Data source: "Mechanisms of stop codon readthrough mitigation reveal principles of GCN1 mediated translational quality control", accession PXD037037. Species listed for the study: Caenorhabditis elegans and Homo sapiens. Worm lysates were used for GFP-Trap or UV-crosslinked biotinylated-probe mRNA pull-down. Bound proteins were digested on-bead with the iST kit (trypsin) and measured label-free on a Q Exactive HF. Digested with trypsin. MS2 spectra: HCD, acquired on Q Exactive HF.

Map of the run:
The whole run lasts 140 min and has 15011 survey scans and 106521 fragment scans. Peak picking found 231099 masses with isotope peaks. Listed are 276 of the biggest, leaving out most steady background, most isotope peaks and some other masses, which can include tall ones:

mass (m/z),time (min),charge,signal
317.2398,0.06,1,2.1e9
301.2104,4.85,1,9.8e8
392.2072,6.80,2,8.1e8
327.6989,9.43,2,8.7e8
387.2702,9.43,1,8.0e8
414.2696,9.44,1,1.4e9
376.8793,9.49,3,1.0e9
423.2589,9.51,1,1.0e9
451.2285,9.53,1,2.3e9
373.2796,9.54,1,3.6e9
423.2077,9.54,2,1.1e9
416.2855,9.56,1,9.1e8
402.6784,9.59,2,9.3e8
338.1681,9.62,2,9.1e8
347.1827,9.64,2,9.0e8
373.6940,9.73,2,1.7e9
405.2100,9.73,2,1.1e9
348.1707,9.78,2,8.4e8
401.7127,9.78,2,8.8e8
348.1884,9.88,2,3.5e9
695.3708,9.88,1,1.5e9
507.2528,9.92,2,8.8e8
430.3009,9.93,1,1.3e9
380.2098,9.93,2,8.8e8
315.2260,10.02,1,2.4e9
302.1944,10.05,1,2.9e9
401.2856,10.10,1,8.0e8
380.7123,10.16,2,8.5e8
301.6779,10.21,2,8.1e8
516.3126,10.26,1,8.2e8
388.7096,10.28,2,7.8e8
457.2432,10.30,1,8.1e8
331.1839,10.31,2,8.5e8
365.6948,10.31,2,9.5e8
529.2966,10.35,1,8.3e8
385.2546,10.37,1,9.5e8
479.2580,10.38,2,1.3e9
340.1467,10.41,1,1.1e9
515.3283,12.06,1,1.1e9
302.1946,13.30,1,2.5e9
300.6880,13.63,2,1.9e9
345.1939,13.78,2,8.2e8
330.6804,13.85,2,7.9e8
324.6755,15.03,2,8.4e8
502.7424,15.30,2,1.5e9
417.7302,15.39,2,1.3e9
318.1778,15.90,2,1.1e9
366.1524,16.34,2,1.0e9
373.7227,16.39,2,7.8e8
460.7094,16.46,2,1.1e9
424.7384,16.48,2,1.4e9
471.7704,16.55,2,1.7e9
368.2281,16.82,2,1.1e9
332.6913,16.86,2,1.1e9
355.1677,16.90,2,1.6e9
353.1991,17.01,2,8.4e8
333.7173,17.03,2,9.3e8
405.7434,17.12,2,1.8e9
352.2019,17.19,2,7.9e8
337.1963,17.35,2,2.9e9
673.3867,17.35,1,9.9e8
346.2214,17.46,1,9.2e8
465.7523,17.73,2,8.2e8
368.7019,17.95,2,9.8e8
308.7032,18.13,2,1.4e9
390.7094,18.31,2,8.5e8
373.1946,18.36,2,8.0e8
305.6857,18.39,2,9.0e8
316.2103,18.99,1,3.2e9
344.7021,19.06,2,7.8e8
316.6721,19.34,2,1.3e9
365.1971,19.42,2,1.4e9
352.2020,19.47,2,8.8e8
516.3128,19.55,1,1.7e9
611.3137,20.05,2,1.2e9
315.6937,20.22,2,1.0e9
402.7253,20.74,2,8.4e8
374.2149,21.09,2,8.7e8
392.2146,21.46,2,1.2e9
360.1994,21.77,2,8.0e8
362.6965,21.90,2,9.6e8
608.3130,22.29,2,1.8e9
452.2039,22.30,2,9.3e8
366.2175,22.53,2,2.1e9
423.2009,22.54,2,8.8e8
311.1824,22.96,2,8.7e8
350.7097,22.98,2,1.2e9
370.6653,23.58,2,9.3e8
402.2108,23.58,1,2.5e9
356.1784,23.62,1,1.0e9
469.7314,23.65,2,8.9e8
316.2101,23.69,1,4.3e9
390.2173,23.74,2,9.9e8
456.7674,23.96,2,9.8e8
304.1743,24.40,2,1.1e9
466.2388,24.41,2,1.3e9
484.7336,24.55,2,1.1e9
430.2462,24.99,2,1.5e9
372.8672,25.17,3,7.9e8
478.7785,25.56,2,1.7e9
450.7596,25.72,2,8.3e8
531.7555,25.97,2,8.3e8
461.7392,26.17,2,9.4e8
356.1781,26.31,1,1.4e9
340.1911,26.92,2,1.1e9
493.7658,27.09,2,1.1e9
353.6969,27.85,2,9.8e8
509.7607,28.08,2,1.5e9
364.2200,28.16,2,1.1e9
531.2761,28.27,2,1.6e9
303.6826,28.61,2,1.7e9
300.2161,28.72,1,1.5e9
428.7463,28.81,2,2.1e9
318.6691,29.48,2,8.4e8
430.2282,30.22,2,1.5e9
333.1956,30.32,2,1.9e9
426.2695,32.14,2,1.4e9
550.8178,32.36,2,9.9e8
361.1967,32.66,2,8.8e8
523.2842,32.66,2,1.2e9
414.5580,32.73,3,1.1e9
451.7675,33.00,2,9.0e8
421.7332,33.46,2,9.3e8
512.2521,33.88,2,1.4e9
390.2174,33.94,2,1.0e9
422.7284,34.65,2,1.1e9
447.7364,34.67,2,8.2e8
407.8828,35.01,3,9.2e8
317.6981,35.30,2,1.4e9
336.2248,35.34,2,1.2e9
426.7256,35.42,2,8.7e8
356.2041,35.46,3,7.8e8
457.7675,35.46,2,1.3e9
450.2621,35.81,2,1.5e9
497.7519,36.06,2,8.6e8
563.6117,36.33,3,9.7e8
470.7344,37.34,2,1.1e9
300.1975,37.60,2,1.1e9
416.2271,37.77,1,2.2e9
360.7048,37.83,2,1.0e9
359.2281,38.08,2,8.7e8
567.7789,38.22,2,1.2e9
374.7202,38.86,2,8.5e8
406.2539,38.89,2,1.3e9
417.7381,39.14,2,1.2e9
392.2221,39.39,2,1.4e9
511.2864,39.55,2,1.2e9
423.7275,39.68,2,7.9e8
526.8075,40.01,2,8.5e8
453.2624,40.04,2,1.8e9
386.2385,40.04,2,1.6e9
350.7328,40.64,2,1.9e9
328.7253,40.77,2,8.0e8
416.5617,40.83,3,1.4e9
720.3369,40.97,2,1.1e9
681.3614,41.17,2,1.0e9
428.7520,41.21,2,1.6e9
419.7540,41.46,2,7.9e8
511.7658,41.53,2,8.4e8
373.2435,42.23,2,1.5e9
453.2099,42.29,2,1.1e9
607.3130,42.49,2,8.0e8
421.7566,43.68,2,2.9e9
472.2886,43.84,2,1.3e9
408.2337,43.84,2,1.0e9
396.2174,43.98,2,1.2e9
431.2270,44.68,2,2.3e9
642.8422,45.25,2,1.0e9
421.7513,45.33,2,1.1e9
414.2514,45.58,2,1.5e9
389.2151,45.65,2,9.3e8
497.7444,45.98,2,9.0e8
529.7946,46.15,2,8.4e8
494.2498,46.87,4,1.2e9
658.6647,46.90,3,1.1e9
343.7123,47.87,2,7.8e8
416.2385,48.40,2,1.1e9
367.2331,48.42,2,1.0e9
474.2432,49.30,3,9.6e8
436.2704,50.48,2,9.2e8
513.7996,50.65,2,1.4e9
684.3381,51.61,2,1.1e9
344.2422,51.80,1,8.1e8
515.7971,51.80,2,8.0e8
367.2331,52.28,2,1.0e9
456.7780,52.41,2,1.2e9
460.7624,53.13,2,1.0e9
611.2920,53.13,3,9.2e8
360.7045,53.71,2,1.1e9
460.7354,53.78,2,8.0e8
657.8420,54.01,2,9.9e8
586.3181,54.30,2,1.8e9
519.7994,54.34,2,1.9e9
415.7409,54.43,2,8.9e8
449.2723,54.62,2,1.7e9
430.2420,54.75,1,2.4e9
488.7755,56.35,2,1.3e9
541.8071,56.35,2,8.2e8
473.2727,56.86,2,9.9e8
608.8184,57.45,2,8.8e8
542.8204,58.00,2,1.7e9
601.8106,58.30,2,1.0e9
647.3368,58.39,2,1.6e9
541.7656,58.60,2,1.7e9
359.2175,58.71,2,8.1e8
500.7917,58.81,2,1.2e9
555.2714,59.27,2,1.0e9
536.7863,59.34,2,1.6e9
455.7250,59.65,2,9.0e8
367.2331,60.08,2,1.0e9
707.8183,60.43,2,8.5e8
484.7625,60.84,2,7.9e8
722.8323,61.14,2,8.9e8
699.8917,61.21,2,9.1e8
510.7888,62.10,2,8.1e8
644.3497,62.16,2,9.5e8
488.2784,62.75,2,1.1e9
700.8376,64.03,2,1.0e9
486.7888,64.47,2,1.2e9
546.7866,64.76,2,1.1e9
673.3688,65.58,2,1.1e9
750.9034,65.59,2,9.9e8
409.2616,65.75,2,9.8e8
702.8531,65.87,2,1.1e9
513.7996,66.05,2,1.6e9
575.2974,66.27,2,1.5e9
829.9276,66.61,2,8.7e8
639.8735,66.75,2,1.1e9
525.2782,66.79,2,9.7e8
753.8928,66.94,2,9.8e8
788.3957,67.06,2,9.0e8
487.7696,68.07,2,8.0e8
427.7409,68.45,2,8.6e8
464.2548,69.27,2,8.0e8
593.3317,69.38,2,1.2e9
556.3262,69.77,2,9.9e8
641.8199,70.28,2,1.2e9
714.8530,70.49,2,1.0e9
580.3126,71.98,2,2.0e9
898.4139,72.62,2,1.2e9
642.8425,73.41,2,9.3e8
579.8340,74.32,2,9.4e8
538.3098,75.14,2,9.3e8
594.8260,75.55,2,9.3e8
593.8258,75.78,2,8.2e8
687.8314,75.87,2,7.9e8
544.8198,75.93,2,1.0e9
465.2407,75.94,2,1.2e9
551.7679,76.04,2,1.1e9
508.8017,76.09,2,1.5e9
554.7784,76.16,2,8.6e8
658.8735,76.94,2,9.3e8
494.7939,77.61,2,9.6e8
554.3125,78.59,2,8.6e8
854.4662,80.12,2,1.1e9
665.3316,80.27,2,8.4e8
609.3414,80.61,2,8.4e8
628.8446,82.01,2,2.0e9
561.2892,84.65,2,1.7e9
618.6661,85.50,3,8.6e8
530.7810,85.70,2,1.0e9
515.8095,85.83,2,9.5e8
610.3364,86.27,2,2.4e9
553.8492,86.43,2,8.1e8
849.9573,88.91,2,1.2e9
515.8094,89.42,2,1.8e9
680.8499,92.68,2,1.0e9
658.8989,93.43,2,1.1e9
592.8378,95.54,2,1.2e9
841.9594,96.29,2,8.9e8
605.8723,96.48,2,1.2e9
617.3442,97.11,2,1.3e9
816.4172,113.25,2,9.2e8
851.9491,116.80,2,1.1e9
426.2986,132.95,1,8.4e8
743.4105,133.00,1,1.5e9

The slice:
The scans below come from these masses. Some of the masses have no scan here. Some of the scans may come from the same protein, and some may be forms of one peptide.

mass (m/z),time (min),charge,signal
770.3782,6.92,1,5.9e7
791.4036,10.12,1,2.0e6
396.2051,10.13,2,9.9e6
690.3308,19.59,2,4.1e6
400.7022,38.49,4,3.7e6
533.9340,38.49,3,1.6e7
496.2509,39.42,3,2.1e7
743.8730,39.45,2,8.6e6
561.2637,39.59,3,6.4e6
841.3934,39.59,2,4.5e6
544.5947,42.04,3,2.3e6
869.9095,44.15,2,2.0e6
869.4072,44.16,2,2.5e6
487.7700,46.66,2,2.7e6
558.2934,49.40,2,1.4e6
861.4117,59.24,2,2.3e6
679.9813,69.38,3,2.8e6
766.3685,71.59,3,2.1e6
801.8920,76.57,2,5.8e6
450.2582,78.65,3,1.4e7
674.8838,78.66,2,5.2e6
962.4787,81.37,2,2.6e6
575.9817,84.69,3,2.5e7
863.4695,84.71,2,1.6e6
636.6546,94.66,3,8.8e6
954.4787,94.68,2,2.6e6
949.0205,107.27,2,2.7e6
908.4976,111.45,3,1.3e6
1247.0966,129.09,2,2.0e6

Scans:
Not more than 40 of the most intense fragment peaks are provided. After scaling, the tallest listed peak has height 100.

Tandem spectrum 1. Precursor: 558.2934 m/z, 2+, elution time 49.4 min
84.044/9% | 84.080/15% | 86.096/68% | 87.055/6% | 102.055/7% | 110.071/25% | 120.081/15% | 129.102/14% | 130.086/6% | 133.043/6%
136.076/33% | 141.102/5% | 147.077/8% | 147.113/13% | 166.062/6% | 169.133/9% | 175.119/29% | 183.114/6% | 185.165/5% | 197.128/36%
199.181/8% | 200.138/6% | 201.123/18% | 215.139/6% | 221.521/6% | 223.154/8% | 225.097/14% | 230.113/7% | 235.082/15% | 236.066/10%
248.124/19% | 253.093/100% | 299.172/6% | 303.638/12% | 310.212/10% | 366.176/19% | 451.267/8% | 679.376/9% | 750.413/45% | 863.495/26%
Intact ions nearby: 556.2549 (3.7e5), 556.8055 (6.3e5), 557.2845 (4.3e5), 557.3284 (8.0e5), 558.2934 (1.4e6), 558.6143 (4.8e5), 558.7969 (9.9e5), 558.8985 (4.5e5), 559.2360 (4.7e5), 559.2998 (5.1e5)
Peak annotations:
y1	175.119
y3	451.267
y5	679.376
y6	750.413
y7	863.495
b2	253.093
b3	366.176
b2-H2O	235.082
a2	225.097
imm. E-H2O	84.044
imm. L/I	86.096
imm. E	102.055
imm. H	110.071
imm. Y	136.076
Candidate peptides:
* DHIAVELYR (confidence 99%)
Source protein: Slit homolog 2 protein (SLIT2, O94813, Homo sapiens)

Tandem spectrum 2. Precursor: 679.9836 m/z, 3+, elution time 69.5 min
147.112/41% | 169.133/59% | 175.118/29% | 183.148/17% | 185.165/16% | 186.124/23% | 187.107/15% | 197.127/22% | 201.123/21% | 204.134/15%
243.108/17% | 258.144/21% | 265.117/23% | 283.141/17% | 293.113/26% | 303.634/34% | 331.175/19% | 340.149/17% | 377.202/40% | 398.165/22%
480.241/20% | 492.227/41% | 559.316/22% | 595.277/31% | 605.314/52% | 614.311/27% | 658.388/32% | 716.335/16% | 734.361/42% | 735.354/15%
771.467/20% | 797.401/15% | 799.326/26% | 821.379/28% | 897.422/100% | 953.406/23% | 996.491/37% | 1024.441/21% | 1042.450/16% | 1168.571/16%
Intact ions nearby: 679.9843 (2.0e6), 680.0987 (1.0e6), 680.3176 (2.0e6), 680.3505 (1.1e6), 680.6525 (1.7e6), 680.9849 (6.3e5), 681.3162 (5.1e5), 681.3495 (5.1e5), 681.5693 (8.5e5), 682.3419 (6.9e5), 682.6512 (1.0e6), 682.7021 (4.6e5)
Peak annotations:
y1	147.112
y3	377.202
y4	492.227
y5	605.314
y6	734.361
y7	897.422
y8	996.491
y10	1168.571
b2	197.127
b5	480.241
b6	595.277
b8	799.326
b11	1042.450
y2-H2O	258.144
y6-H2O	716.335
b10-H2O	953.406
b11-H2O	1024.441
a2	169.133
int. YE-CO	265.117
int. YE	293.113
Candidate peptides:
* PVGPEDM(+15.99)GATAVYELDTEK (confidence 99%)
Source protein: E3 ubiquitin-protein ligase RNF113A (RNF113A, O15541, Homo sapiens)

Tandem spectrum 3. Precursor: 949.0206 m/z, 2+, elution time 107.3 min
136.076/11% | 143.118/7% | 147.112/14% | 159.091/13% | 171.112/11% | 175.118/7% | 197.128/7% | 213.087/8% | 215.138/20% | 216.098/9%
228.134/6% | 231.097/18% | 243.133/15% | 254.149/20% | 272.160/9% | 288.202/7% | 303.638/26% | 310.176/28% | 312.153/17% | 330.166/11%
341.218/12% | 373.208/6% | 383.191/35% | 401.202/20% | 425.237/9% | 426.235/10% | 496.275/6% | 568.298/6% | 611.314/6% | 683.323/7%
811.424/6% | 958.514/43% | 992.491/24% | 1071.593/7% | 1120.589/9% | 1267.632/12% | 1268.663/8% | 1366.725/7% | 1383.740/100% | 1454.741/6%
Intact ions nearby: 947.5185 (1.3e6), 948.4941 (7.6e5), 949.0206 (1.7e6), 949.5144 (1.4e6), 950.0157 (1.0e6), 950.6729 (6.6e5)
Peak annotations:
y1	175.118
y2	288.202
y8	958.514
y9	1071.593
y12	1383.740
b2	171.112
b3	272.160
b4	401.202
y12-NH3	1366.725
b3-H2O	254.149
b4-H2O	383.191
b5-H2O	496.275
a2	143.118
a4	373.208
int. LT-H2O	197.128
int. TE-H2O	213.087
int. LT	215.138
int. TN	216.098
int. NL	228.134
int. TE	231.097
int. EI	243.133
int. IPTN	426.235
Candidate peptides:
* GLTEIPTNLPETITEIR (confidence 99%)
Source protein: Slit homolog 2 protein (SLIT2, O94813, Homo sapiens)

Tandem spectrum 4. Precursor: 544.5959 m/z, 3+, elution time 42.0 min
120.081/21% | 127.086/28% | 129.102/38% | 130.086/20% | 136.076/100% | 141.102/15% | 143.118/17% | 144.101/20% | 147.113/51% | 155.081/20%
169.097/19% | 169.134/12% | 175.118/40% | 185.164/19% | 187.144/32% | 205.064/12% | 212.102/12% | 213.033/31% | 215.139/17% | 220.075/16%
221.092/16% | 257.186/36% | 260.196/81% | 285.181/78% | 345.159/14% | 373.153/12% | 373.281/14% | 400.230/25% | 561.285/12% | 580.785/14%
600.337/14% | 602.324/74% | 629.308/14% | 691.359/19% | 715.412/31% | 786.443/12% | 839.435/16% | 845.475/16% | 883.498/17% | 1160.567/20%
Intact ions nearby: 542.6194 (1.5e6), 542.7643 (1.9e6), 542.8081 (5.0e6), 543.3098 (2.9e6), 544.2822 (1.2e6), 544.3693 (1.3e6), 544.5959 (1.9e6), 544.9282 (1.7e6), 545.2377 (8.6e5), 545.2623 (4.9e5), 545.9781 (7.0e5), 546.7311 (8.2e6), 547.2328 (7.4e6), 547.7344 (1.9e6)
Peak annotations:
y1	175.118
y3	400.230
y6	691.359
y10	1160.567
y10 2+	580.785
y11 2+	629.308
b2	221.092
int. GGP	212.102
int. GWE	373.153
imm. Y	136.076
Candidate peptides:
* YGGPPPGWEGPHPQR (confidence 90%)
Source protein: RNA-binding protein 47 (RBM47, A0AV96, Homo sapiens)

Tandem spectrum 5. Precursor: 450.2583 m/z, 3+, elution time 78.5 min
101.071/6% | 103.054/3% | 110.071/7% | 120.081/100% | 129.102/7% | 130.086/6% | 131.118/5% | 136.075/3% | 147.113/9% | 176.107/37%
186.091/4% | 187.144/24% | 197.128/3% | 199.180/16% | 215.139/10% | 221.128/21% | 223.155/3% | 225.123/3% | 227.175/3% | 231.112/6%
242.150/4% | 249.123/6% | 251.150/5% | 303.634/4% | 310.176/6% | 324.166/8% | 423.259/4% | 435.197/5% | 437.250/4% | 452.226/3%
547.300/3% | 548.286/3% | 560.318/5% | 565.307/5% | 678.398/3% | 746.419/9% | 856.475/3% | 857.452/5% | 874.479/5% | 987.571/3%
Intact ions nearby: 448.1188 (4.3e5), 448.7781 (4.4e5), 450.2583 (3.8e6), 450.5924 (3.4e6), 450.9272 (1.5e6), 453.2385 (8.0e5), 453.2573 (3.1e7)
Peak annotations:
y1	147.113
y2	310.176
y3	423.259
y4	560.318
y6	746.419
y7	874.479
y8	987.571
b2	249.123
y1-H2O	129.102
y1-NH3	130.086
y7-H2O	856.475
y7-NH3	857.452
b2-H2O	231.112
a2	221.128
int. TL-CO	187.144
int. TL-H2O	197.128
int. LL-CO	199.180
int. TL	215.139
int. HI-CO	223.155
int. LL	227.175
int. LQ	242.150
int. HI	251.150
int. SVH	324.166
int. SVHI	437.250
int. QSVH	452.226
imm. Q	101.071
imm. H	110.071
imm. F	120.081
imm. Y	136.075
Candidate peptides:
* FTLLQSVHIYK (confidence 99%)
Source protein: Small ribosomal subunit protein uS10m (MRPS10, P82664, Homo sapiens)

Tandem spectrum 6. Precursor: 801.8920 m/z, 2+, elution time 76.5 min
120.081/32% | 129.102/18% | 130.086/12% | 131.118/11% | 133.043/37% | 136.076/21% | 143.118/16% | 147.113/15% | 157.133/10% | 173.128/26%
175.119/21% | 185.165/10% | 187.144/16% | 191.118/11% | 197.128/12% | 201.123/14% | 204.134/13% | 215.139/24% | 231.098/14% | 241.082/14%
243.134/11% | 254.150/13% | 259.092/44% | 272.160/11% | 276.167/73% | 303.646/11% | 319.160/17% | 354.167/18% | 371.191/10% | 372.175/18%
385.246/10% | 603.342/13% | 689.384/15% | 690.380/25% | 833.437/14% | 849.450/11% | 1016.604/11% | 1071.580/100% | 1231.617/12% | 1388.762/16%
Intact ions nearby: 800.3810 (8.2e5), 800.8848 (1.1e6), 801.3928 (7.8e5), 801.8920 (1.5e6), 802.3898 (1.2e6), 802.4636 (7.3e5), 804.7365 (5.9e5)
Peak annotations:
y1	175.119
y2	276.167
y5	603.342
y6	690.380
y10	1071.580
y11	1231.617
b2	259.092
b3	372.175
b2-H2O	241.082
b3-H2O	354.167
a2	231.098
int. LS-CO	173.128
int. LS	201.123
int. EL-CO	215.139
int. EL	243.134
imm. C(cam)	133.043
Candidate peptides:
* EELC(+57.02)PGNLSLVDTR (confidence 99%)
Source protein: Lysine-specific demethylase RSBN1L (RSBN1L, Q6PCB5, Homo sapiens)

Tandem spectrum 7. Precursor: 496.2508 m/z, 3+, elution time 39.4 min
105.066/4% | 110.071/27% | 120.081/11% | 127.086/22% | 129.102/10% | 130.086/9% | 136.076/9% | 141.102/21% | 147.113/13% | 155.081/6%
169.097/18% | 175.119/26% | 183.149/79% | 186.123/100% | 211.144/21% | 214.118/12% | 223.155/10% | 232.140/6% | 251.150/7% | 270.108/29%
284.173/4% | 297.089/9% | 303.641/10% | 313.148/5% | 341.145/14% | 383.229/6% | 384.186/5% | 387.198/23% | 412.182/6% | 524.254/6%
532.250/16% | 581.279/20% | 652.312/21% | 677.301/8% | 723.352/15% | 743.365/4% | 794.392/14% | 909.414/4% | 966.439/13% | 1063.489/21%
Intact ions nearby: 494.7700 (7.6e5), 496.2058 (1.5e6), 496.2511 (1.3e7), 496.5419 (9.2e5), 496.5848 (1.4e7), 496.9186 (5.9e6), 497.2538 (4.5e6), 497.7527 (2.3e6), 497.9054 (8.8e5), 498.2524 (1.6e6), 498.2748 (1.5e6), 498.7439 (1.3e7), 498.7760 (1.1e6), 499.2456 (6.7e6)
Peak annotations:
y1	175.119
y3	387.198
y4	524.254
y5	581.279
y6	652.312
y7	723.352
y8	794.392
y9	909.414
y10	966.439
y11	1063.489
y11 2+	532.250
b2	214.118
a2	186.123
int. PG-CO	127.086
int. PG	155.081
int. PL-CO	183.149
int. PL	211.144
int. PGD	270.108
int. PGDA	341.145
int. PGDAA	412.182
imm. H	110.071
Candidate peptides:
* NVPLPGDAAAGHPDR (confidence 99%)
Source protein: Melatonin-related receptor (GPR50, Q13585, Homo sapiens)

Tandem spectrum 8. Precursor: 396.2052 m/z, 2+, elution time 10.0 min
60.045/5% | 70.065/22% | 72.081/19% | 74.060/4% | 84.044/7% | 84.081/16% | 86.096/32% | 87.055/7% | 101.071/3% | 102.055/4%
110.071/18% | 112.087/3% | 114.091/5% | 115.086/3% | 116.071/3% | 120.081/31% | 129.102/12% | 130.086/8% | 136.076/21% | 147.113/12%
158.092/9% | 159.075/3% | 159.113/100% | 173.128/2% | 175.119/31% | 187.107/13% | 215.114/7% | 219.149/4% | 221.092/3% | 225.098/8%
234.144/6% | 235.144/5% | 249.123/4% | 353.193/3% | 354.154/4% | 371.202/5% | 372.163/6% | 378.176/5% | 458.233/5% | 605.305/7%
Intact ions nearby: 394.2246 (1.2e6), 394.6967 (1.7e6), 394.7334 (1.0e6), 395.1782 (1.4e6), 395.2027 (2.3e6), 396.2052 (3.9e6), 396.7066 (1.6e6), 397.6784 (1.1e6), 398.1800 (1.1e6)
Peak annotations:
y1	147.113
y2	234.144
y3	371.202
y4	458.233
y5	605.305
b2	187.107
y1-H2O	129.102
y1-NH3	130.086
y3-H2O	353.193
a1	60.045
a2	159.113
int. SH	225.098
int. FSH-H2O	354.154
int. FSH	372.163
imm. V	72.081
imm. K-NH3	84.081
imm. H	110.071
imm. F	120.081
Candidate peptides:
* SVFSHSK (confidence 98%)
Source protein: Melatonin-related receptor (GPR50, Q13585, Homo sapiens)

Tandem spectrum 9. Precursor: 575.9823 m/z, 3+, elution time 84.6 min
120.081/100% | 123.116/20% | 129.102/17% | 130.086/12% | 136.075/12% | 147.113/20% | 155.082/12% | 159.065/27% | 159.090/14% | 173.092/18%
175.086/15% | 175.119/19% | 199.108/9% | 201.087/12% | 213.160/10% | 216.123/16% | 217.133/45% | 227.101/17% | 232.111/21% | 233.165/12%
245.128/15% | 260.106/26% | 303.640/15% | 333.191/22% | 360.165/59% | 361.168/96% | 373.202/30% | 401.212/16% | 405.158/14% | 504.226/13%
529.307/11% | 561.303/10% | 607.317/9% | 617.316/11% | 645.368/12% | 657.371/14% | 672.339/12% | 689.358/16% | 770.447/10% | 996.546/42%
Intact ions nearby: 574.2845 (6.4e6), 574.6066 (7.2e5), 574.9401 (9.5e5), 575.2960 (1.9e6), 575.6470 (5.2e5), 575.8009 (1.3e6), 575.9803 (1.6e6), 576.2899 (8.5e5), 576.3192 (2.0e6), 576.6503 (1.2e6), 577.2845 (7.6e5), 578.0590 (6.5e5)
Peak annotations:
y1	175.119
y3	401.212
y4	529.307
y5	657.371
y6	770.447
y8	996.546
b2	245.128
b3	405.158
b4	504.226
b5	617.316
a2	217.133
imm. F	120.081
Candidate peptides:
* PFC(+57.02)VILPEIQKPER (confidence 99%)
Source protein: Protein transport protein Sec61 subunit alpha isoform 1 (SEC61A1, P61619, Homo sapiens)

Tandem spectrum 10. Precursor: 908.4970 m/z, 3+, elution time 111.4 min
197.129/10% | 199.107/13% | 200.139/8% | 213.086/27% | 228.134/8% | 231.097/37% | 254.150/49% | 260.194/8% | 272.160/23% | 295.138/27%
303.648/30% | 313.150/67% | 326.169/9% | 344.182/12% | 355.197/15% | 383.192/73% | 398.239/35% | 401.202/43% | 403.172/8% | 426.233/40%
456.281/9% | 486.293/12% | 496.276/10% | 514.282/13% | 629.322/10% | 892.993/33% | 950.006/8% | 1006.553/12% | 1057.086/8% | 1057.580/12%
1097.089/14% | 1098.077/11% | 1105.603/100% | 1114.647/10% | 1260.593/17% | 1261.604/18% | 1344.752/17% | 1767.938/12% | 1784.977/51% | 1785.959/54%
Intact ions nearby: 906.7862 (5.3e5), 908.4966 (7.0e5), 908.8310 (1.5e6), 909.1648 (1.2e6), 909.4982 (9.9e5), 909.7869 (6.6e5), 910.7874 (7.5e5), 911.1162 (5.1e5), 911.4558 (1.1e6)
Relative to scan 3, this peptide measures about 826.44 Da heavier. Shared peaks include that scan's b3 and b4. Shifted by that mass: that scan's y2 to 1114.647 (y9 here), y8 to 1784.977 (y15 here).
Peak annotations:
y2	260.194
y9	1114.647
y11	1344.752
y15	1784.977
y15 2+	892.993
y17 2+	1006.553
y18 2+	1057.086
y19 2+	1105.603
b3	272.160
b4	401.202
b5	514.282
y15-NH3	1767.938
y19-NH3 2+	1097.089
b3-H2O	254.150
b4-H2O	383.192
b5-H2O	496.276
a5	486.293
int. PT	199.107
int. NL-CO	200.139
int. TE-H2O	213.086
int. NL	228.134
int. TE	231.097
int. PTN-H2O	295.138
int. PTN	313.150
int. LTE-H2O	326.169
int. LTE	344.182
int. IPTN	426.233
y18 2+ 13C	1057.580
Candidate peptides:
* GLTEIPTNLPETITEIRLEQNTIK (confidence 90%)
Source protein: Slit homolog 2 protein (SLIT2, O94813, Homo sapiens)

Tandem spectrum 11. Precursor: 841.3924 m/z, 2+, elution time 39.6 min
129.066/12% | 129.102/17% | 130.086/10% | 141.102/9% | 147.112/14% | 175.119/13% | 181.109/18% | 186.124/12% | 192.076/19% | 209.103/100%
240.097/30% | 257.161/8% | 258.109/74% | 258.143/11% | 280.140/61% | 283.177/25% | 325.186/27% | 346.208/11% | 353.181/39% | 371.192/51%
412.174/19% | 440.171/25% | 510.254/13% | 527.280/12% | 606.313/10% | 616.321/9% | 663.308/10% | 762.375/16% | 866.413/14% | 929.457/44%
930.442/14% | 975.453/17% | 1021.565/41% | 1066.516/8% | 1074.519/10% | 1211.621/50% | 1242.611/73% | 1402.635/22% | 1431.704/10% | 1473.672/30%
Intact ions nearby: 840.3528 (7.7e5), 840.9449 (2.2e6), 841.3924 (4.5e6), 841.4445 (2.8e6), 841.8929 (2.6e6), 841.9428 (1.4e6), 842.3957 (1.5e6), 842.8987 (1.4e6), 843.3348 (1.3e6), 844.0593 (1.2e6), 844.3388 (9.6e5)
Peak annotations:
y1	175.119
y5	616.321
y8	975.453
y9	1074.519
y11	1242.611
y12	1402.635
y13	1473.672
b2	209.103
b3	280.140
b4	440.171
y2-NH3	257.161
a2	181.109
a4	412.174
Candidate peptides:
* AHAC(+57.02)PAVEETPMNVR (confidence 99%)
Source protein: Melatonin-related receptor (GPR50, Q13585, Homo sapiens)

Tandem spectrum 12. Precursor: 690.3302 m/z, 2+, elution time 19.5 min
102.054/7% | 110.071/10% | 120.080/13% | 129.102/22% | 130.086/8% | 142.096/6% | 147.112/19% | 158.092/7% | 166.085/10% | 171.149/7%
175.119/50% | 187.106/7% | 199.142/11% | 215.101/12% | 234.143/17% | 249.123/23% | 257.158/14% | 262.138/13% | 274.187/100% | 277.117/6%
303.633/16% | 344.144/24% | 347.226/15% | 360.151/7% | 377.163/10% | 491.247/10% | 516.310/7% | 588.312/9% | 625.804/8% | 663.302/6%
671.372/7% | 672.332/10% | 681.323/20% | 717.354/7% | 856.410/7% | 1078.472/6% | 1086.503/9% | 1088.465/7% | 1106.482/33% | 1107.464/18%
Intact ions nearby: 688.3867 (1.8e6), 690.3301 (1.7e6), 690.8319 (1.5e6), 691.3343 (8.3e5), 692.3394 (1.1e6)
Peak annotations:
y1	175.119
y2	274.187
y5	588.312
y6	717.354
y10 2+	625.804
b2	277.117
b5	663.302
b9	1106.482
y1-NH3	158.092
y2-NH3	257.158
y9-NH3	1086.503
b3-H2O	360.151
b9-H2O	1088.465
a1	102.054
a2	249.123
a9	1078.472
prec-H2O 2+	681.323
imm. F	120.080
Candidate peptides:
* EFTEREQGEVR (confidence 99%)
Source protein: Ubiquitin carboxyl-terminal hydrolase isozyme L1 (UCHL1, P09936, Homo sapiens)

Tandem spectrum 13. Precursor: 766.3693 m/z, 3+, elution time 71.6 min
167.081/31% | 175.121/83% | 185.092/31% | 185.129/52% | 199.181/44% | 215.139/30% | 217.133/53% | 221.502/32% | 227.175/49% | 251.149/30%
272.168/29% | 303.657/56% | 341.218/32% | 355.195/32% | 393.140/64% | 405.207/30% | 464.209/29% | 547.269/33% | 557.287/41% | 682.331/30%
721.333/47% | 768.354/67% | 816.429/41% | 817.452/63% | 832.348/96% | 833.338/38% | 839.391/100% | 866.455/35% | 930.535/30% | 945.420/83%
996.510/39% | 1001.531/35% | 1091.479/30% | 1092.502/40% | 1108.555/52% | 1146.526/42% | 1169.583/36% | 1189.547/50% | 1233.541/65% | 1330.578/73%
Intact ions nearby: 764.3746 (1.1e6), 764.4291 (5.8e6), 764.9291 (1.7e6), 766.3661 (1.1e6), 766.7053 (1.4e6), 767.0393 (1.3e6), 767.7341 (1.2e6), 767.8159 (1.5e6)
Peak annotations:
y4	557.287
y6	832.348
y7	945.420
y8	1092.502
y9	1189.547
b2	185.129
b6	682.331
b8	866.455
b10	1108.555
y7-H2O 2+	464.209
Candidate peptides:
* AIQTMHLAQNPFIC(+57.02)DC(+57.02)HLK (confidence 90%)
Source protein: Slit homolog 2 protein (SLIT2, O94813, Homo sapiens)

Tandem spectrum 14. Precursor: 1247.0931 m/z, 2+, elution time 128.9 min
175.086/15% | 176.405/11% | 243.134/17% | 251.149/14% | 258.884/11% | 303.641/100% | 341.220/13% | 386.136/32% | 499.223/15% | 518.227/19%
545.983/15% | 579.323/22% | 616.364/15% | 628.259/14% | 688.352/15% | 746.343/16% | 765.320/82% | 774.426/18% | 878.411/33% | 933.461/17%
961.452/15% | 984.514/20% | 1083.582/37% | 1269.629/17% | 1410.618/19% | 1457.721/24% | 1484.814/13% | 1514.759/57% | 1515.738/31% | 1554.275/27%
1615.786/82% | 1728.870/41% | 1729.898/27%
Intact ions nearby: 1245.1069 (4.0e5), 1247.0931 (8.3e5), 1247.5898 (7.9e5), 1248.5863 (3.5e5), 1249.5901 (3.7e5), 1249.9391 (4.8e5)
Peak annotations:
y4	579.323
y7	984.514
y8	1083.582
y10	1269.629
y12	1457.721
y13	1514.759
y14	1615.786
y15	1728.870
y16 2+	933.461
b3	386.136
b4	499.223
b5	628.259
b6	765.320
b7	878.411
b13	1410.618
b8-H2O	961.452
b14-H2O 2+	746.343
int. LE	243.134
int. HL	251.149
Candidate peptides:
* C(+39.99)LELEHLTGSTADVYLEYIQR (confidence 70%)
Source protein: Small ribosomal subunit protein uS10m (MRPS10, P82664, Homo sapiens), if the peptide is right

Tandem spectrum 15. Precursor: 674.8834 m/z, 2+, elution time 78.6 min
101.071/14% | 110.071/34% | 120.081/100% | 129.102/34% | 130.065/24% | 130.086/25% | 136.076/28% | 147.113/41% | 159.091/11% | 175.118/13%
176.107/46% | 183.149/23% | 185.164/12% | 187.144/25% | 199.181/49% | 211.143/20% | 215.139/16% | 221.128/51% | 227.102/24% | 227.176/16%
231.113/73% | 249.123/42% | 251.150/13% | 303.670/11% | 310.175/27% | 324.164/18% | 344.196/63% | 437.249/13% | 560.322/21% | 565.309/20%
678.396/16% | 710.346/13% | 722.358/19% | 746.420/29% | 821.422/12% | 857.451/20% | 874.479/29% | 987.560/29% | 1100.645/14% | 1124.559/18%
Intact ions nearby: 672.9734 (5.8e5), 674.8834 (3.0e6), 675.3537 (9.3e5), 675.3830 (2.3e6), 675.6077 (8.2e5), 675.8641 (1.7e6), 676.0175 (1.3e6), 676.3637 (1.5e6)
The same neutral mass as scan 5, at another charge and at about the same time. Shared peaks include scan 5's b2, y1, y2, y4, y6, y7 and y8.
Peak annotations:
y1	147.113
y2	310.175
y4	560.322
y6	746.420
y7	874.479
y8	987.560
y9	1100.645
b2	249.123
y1-H2O	129.102
y1-NH3	130.086
y7-NH3	857.451
b2-H2O	231.113
b3-H2O	344.196
a2	221.128
int. TL-CO	187.144
int. LL-CO	199.181
int. TL	215.139
int. LL	227.176
int. HI	251.150
int. SVH	324.164
int. SVHI	437.249
imm. Q	101.071
imm. H	110.071
imm. F	120.081
imm. Y	136.076
Candidate peptides:
* FTLLQSVHIYK (confidence 99%)
Source protein: Small ribosomal subunit protein uS10m (MRPS10, P82664, Homo sapiens)

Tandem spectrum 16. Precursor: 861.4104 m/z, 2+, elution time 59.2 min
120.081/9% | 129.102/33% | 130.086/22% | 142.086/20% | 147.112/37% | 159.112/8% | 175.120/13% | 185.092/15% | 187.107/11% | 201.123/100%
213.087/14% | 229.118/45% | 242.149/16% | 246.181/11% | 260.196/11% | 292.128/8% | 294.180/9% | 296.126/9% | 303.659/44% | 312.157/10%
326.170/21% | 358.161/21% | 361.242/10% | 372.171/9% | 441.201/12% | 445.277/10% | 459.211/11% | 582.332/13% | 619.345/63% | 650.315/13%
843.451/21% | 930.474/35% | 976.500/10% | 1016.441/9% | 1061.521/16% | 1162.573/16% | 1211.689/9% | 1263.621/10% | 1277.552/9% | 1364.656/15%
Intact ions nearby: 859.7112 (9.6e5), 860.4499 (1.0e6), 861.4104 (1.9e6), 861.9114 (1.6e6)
Peak annotations:
y1	147.112
y2	246.181
y4	445.277
y5	582.332
y7	843.451
y8	930.474
y9	1061.521
y10	1162.573
y11	1263.621
y12	1364.656
b2	229.118
b3	358.161
b4	459.211
b11	1277.552
y1-H2O	129.102
y1-NH3	130.086
b4-H2O	441.201
a2	201.123
imm. F	120.081
Candidate peptides:
* DIETTTMSNFHAQVK (confidence 99%)
Source protein: Lysine-specific demethylase RSBN1L (RSBN1L, Q6PCB5, Homo sapiens)

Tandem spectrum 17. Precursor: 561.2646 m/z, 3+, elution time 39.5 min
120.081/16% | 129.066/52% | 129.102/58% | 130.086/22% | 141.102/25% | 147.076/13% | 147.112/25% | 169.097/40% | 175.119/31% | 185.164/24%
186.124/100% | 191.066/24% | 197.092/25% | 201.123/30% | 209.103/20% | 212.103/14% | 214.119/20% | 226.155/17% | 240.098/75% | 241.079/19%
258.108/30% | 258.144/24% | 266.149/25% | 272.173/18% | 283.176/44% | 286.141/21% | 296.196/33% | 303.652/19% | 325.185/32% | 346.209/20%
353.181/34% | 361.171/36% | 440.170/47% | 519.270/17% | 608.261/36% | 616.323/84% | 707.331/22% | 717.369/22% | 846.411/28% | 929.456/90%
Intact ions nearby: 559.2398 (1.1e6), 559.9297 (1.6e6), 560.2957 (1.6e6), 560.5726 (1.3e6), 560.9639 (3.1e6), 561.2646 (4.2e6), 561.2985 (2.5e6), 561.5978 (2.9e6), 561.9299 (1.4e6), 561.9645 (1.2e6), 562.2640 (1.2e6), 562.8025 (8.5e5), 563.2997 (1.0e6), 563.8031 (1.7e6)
Same neutral mass as scan 11, at another charge and at about the same time. The peaks in common include that scan's b2, b4, y1 and y5.
Peak annotations:
y1	175.119
y4	519.270
y5	616.323
y6	717.369
y7	846.411
b2	209.103
b4	440.170
b6	608.261
b7	707.331
Candidate peptides:
* AHAC(+57.02)PAVEETPMNVR (confidence 99%)
Source protein: Melatonin-related receptor (GPR50, Q13585, Homo sapiens)

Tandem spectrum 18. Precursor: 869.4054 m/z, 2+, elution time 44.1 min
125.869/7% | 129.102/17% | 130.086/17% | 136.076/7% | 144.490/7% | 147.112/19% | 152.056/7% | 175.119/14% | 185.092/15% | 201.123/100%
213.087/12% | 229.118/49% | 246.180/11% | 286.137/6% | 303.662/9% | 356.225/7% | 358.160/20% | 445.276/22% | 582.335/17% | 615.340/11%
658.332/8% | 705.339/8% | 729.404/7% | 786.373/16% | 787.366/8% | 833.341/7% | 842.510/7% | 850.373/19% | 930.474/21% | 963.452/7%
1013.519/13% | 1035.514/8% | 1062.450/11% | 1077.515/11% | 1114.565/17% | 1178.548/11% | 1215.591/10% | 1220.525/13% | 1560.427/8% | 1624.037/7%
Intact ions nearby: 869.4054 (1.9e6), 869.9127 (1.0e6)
Against scan 16, the neutral mass is about 15.99 Da heavier. Recurring here: scan 16's b2, b3, y1, y2, y4, y5 and y8. Shifted by that mass: scan 16's y9 to 1077.515.
Peak annotations:
y1	147.112
y2	246.180
y4	445.276
y5	582.335
y6	729.404
y8	930.474
y9	1077.515
b2	229.118
b3	358.160
y1-H2O	129.102
y1-NH3	130.086
y9-CH4SO	1013.519
y10-CH4SO	1114.565
a2	201.123
Candidate peptides:
* DIETTTM(+15.99)SNFHAQVK (confidence 99%)
Source protein: Lysine-specific demethylase RSBN1L (RSBN1L, Q6PCB5, Homo sapiens)

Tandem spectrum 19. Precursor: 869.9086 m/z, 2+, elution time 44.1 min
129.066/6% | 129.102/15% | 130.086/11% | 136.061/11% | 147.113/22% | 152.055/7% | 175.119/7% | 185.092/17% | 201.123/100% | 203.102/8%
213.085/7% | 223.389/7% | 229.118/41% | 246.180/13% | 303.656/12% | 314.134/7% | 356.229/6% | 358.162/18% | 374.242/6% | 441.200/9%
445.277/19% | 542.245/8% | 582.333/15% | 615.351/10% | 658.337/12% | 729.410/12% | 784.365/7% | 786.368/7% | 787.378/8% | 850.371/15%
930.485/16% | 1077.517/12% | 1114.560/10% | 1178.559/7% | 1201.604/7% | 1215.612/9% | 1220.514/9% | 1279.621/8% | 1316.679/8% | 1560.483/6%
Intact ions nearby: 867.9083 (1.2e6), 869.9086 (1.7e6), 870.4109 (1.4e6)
Peak annotations:
y1	147.113
y2	246.180
y3	374.242
y4	445.277
y5	582.333
y6	729.410
y8	930.485
y9	1077.517
y10	1178.559
y11	1279.621
b2	229.118
b3	358.162
y1-H2O	129.102
y1-NH3	130.086
y3-H2O	356.229
y10-CH4SO	1114.560
y11-CH4SO	1215.612
b4-H2O	441.200
b5-H2O	542.245
a2	201.123
int. TT-H2O	185.092
int. TT	203.102
Candidate peptides:
* DIETTTM(+15.99)SNFHAQVK at M+1 (confidence 99%)
Source protein: Lysine-specific demethylase RSBN1L (RSBN1L, Q6PCB5, Homo sapiens)

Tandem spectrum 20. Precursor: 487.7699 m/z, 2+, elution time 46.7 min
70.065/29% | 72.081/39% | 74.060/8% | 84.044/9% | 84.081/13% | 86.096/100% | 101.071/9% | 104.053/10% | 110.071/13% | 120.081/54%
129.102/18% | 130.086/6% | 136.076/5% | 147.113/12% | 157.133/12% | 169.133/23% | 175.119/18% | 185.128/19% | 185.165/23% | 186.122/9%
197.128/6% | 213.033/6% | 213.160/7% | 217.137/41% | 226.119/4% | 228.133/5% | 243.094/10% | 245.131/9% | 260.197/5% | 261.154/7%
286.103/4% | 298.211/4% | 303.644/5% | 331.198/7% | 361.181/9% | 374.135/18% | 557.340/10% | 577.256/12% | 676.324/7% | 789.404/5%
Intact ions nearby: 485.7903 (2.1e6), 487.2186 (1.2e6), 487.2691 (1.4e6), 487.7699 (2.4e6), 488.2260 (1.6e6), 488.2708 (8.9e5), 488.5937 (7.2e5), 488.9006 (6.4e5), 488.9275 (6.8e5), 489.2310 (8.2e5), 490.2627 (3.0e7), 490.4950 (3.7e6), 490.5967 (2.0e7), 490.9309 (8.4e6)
Peak annotations:
y1	147.113
y2	261.154
b2	213.160
y1-H2O	129.102
y1-NH3	130.086
a2	185.165
imm. V	72.081
imm. E-H2O	84.044
imm. K-NH3	84.081
imm. L/I	86.096
imm. Q	101.071
imm. M	104.053
Candidate peptides:
* VLQLMENK (confidence 90%)
Source protein: Slit homolog 2 protein (SLIT2, O94813, Homo sapiens)

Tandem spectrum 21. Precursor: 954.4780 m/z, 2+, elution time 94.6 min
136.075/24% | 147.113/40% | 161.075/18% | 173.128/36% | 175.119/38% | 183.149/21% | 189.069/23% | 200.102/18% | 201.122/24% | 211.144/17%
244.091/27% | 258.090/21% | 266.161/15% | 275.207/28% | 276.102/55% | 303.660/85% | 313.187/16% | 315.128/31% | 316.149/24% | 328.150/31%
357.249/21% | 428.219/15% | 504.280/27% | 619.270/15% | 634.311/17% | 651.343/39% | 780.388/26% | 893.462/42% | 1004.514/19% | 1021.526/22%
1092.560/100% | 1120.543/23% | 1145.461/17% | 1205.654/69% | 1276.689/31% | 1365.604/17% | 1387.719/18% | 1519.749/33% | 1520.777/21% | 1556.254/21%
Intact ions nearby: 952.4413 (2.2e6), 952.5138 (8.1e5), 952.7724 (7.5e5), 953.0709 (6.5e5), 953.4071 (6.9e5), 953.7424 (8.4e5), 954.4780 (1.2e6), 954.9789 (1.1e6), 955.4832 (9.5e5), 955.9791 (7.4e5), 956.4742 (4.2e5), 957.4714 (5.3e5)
Peak annotations:
y1	147.113
y2	275.207
y4	504.280
y5	651.343
y6	780.388
y7	893.462
y8	1021.526
y9	1092.560
y10	1205.654
y11	1276.689
y13	1519.749
b2	189.069
b3	276.102
y5-NH3	634.311
y8-NH3	1004.514
y12-NH3	1387.719
b3-H2O	258.090
a2	161.075
int. SI-CO	173.128
int. QA	200.102
int. SI	201.122
int. DQ	244.091
int. QAL	313.187
int. DQA	315.128
int. SID	316.149
Candidate peptides:
* GMSIDQALAQLEFNDKK (confidence 99%)
Source protein: Large ribosomal subunit protein uL22m (MRPL22, Q9NWU5, Homo sapiens)

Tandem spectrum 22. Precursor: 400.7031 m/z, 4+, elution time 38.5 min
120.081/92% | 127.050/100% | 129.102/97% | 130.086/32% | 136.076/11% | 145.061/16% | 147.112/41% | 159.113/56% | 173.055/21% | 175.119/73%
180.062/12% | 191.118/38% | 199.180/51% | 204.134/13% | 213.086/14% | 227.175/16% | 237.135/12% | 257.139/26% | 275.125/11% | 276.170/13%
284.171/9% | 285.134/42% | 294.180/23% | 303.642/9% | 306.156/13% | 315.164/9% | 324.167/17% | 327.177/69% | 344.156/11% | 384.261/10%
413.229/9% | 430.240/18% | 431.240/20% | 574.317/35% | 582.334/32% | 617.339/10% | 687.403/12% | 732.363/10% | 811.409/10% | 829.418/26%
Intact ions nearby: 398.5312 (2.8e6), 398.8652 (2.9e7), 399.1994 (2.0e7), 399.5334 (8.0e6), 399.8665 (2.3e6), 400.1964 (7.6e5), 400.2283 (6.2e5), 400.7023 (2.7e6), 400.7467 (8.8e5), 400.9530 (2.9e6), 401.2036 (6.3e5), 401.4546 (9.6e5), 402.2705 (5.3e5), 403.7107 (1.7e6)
Peak annotations:
y1	147.112
y2	294.180
y3	431.240
y5	617.339
y6	732.363
y7	829.418
b2	173.055
y1-H2O	129.102
y1-NH3	130.086
y2-H2O	276.170
y3-H2O	413.229
y7-H2O	811.409
a2	145.061
int. SVH-H2O	306.156
int. SVH	324.167
imm. F	120.081
Candidate peptides:
* GDSVHFKPDSVHFK (confidence 99%)
Source protein: Melatonin-related receptor (GPR50, Q13585, Homo sapiens)

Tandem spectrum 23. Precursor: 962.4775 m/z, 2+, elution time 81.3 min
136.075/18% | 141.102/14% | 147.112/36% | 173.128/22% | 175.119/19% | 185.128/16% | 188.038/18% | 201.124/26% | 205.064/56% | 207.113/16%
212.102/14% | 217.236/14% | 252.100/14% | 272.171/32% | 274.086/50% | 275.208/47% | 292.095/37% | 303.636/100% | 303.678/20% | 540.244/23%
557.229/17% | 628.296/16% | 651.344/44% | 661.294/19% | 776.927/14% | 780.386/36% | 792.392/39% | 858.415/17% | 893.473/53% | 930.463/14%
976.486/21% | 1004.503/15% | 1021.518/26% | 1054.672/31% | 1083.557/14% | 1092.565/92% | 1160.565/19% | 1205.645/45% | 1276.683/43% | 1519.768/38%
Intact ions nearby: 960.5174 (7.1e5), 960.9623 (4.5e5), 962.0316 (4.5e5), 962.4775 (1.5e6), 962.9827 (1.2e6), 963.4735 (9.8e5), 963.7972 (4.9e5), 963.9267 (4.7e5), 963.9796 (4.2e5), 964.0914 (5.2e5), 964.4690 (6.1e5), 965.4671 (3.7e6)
Compared with scan 21, this peptide measures about 16.00 Da heavier. Shared peaks include scan 21's y5, y6, y7, y8, y9, y10, y11 and y13. Moved by the same mass: scan 21's b2 to 205.064, b3 to 292.095.
Peak annotations:
y1	147.112
y2	275.208
y5	651.344
y6	780.386
y7	893.473
y8	1021.518
y9	1092.565
y10	1205.645
y11	1276.683
y13	1519.768
b2	205.064
b3	292.095
y8-NH3	1004.503
b3-H2O	274.086
int. SI-CO	173.128
int. AL	185.128
int. SI	201.124
Candidate peptides:
* GM(+15.99)SIDQALAQLEFNDKK (confidence 99%)
Source protein: Large ribosomal subunit protein uL22m (MRPL22, Q9NWU5, Homo sapiens)

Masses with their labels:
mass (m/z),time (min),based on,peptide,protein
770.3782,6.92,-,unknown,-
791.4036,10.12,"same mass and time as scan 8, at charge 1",SVFSHSK,GPR50
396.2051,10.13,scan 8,SVFSHSK,GPR50
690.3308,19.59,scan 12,EFTEREQGEVR,UCHL1
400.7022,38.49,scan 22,GDSVHFKPDSVHFK,GPR50
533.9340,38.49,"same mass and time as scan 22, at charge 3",GDSVHFKPDSVHFK,GPR50
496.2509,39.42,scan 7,NVPLPGDAAAGHPDR,GPR50
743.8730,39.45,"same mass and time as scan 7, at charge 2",NVPLPGDAAAGHPDR,GPR50
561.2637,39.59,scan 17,AHAC(+57.02)PAVEETPMNVR,GPR50
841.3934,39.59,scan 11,AHAC(+57.02)PAVEETPMNVR,GPR50
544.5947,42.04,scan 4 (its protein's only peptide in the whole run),YGGPPPGWEGPHPQR,RBM47 (rests on one peptide)
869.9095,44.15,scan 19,DIETTTM(+15.99)SNFHAQVK at M+1,RSBN1L
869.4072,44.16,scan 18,DIETTTM(+15.99)SNFHAQVK,RSBN1L
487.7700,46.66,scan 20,VLQLMENK,SLIT2
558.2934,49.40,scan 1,DHIAVELYR,SLIT2
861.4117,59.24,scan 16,DIETTTMSNFHAQVK,RSBN1L
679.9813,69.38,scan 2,PVGPEDM(+15.99)GATAVYELDTEK,RNF113A
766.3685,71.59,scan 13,AIQTMHLAQNPFIC(+57.02)DC(+57.02)HLK,SLIT2
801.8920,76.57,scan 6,EELC(+57.02)PGNLSLVDTR,RSBN1L
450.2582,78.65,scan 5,FTLLQSVHIYK,MRPS10
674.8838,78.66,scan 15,FTLLQSVHIYK,MRPS10
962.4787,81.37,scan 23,GM(+15.99)SIDQALAQLEFNDKK,MRPL22
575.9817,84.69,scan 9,PFC(+57.02)VILPEIQKPER,SEC61A1
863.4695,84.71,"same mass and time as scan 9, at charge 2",PFC(+57.02)VILPEIQKPER,SEC61A1
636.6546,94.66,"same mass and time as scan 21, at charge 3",GMSIDQALAQLEFNDKK,MRPL22
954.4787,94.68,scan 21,GMSIDQALAQLEFNDKK,MRPL22
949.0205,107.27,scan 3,GLTEIPTNLPETITEIR,SLIT2
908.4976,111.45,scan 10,GLTEIPTNLPETITEIRLEQNTIK,SLIT2
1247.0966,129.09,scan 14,C(+39.99)LELEHLTGSTADVYLEYIQR (uncertain),"MRPS10, if the peptide is right"

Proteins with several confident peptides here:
- Scans 1, 3, 10, 13 and 20: 5 peptides of Slit homolog 2 protein (SLIT2, O94813, Homo sapiens). These scans cover residues 83-90, 290-313, 421-439 and 1204-1212 of its 1529 residues.
- Scans 6, 16, 18 and 19: 2 peptides of Lysine-specific demethylase RSBN1L (RSBN1L, Q6PCB5, Homo sapiens). These scans cover residues 436-450 and 815-828 of its 846 residues.
- Scans 7, 8, 11, 17 and 22: 4 peptides of Melatonin-related receptor (GPR50, Q13585, Homo sapiens). These scans cover residues 352-381, 406-412 and 455-468 of its 617 residues.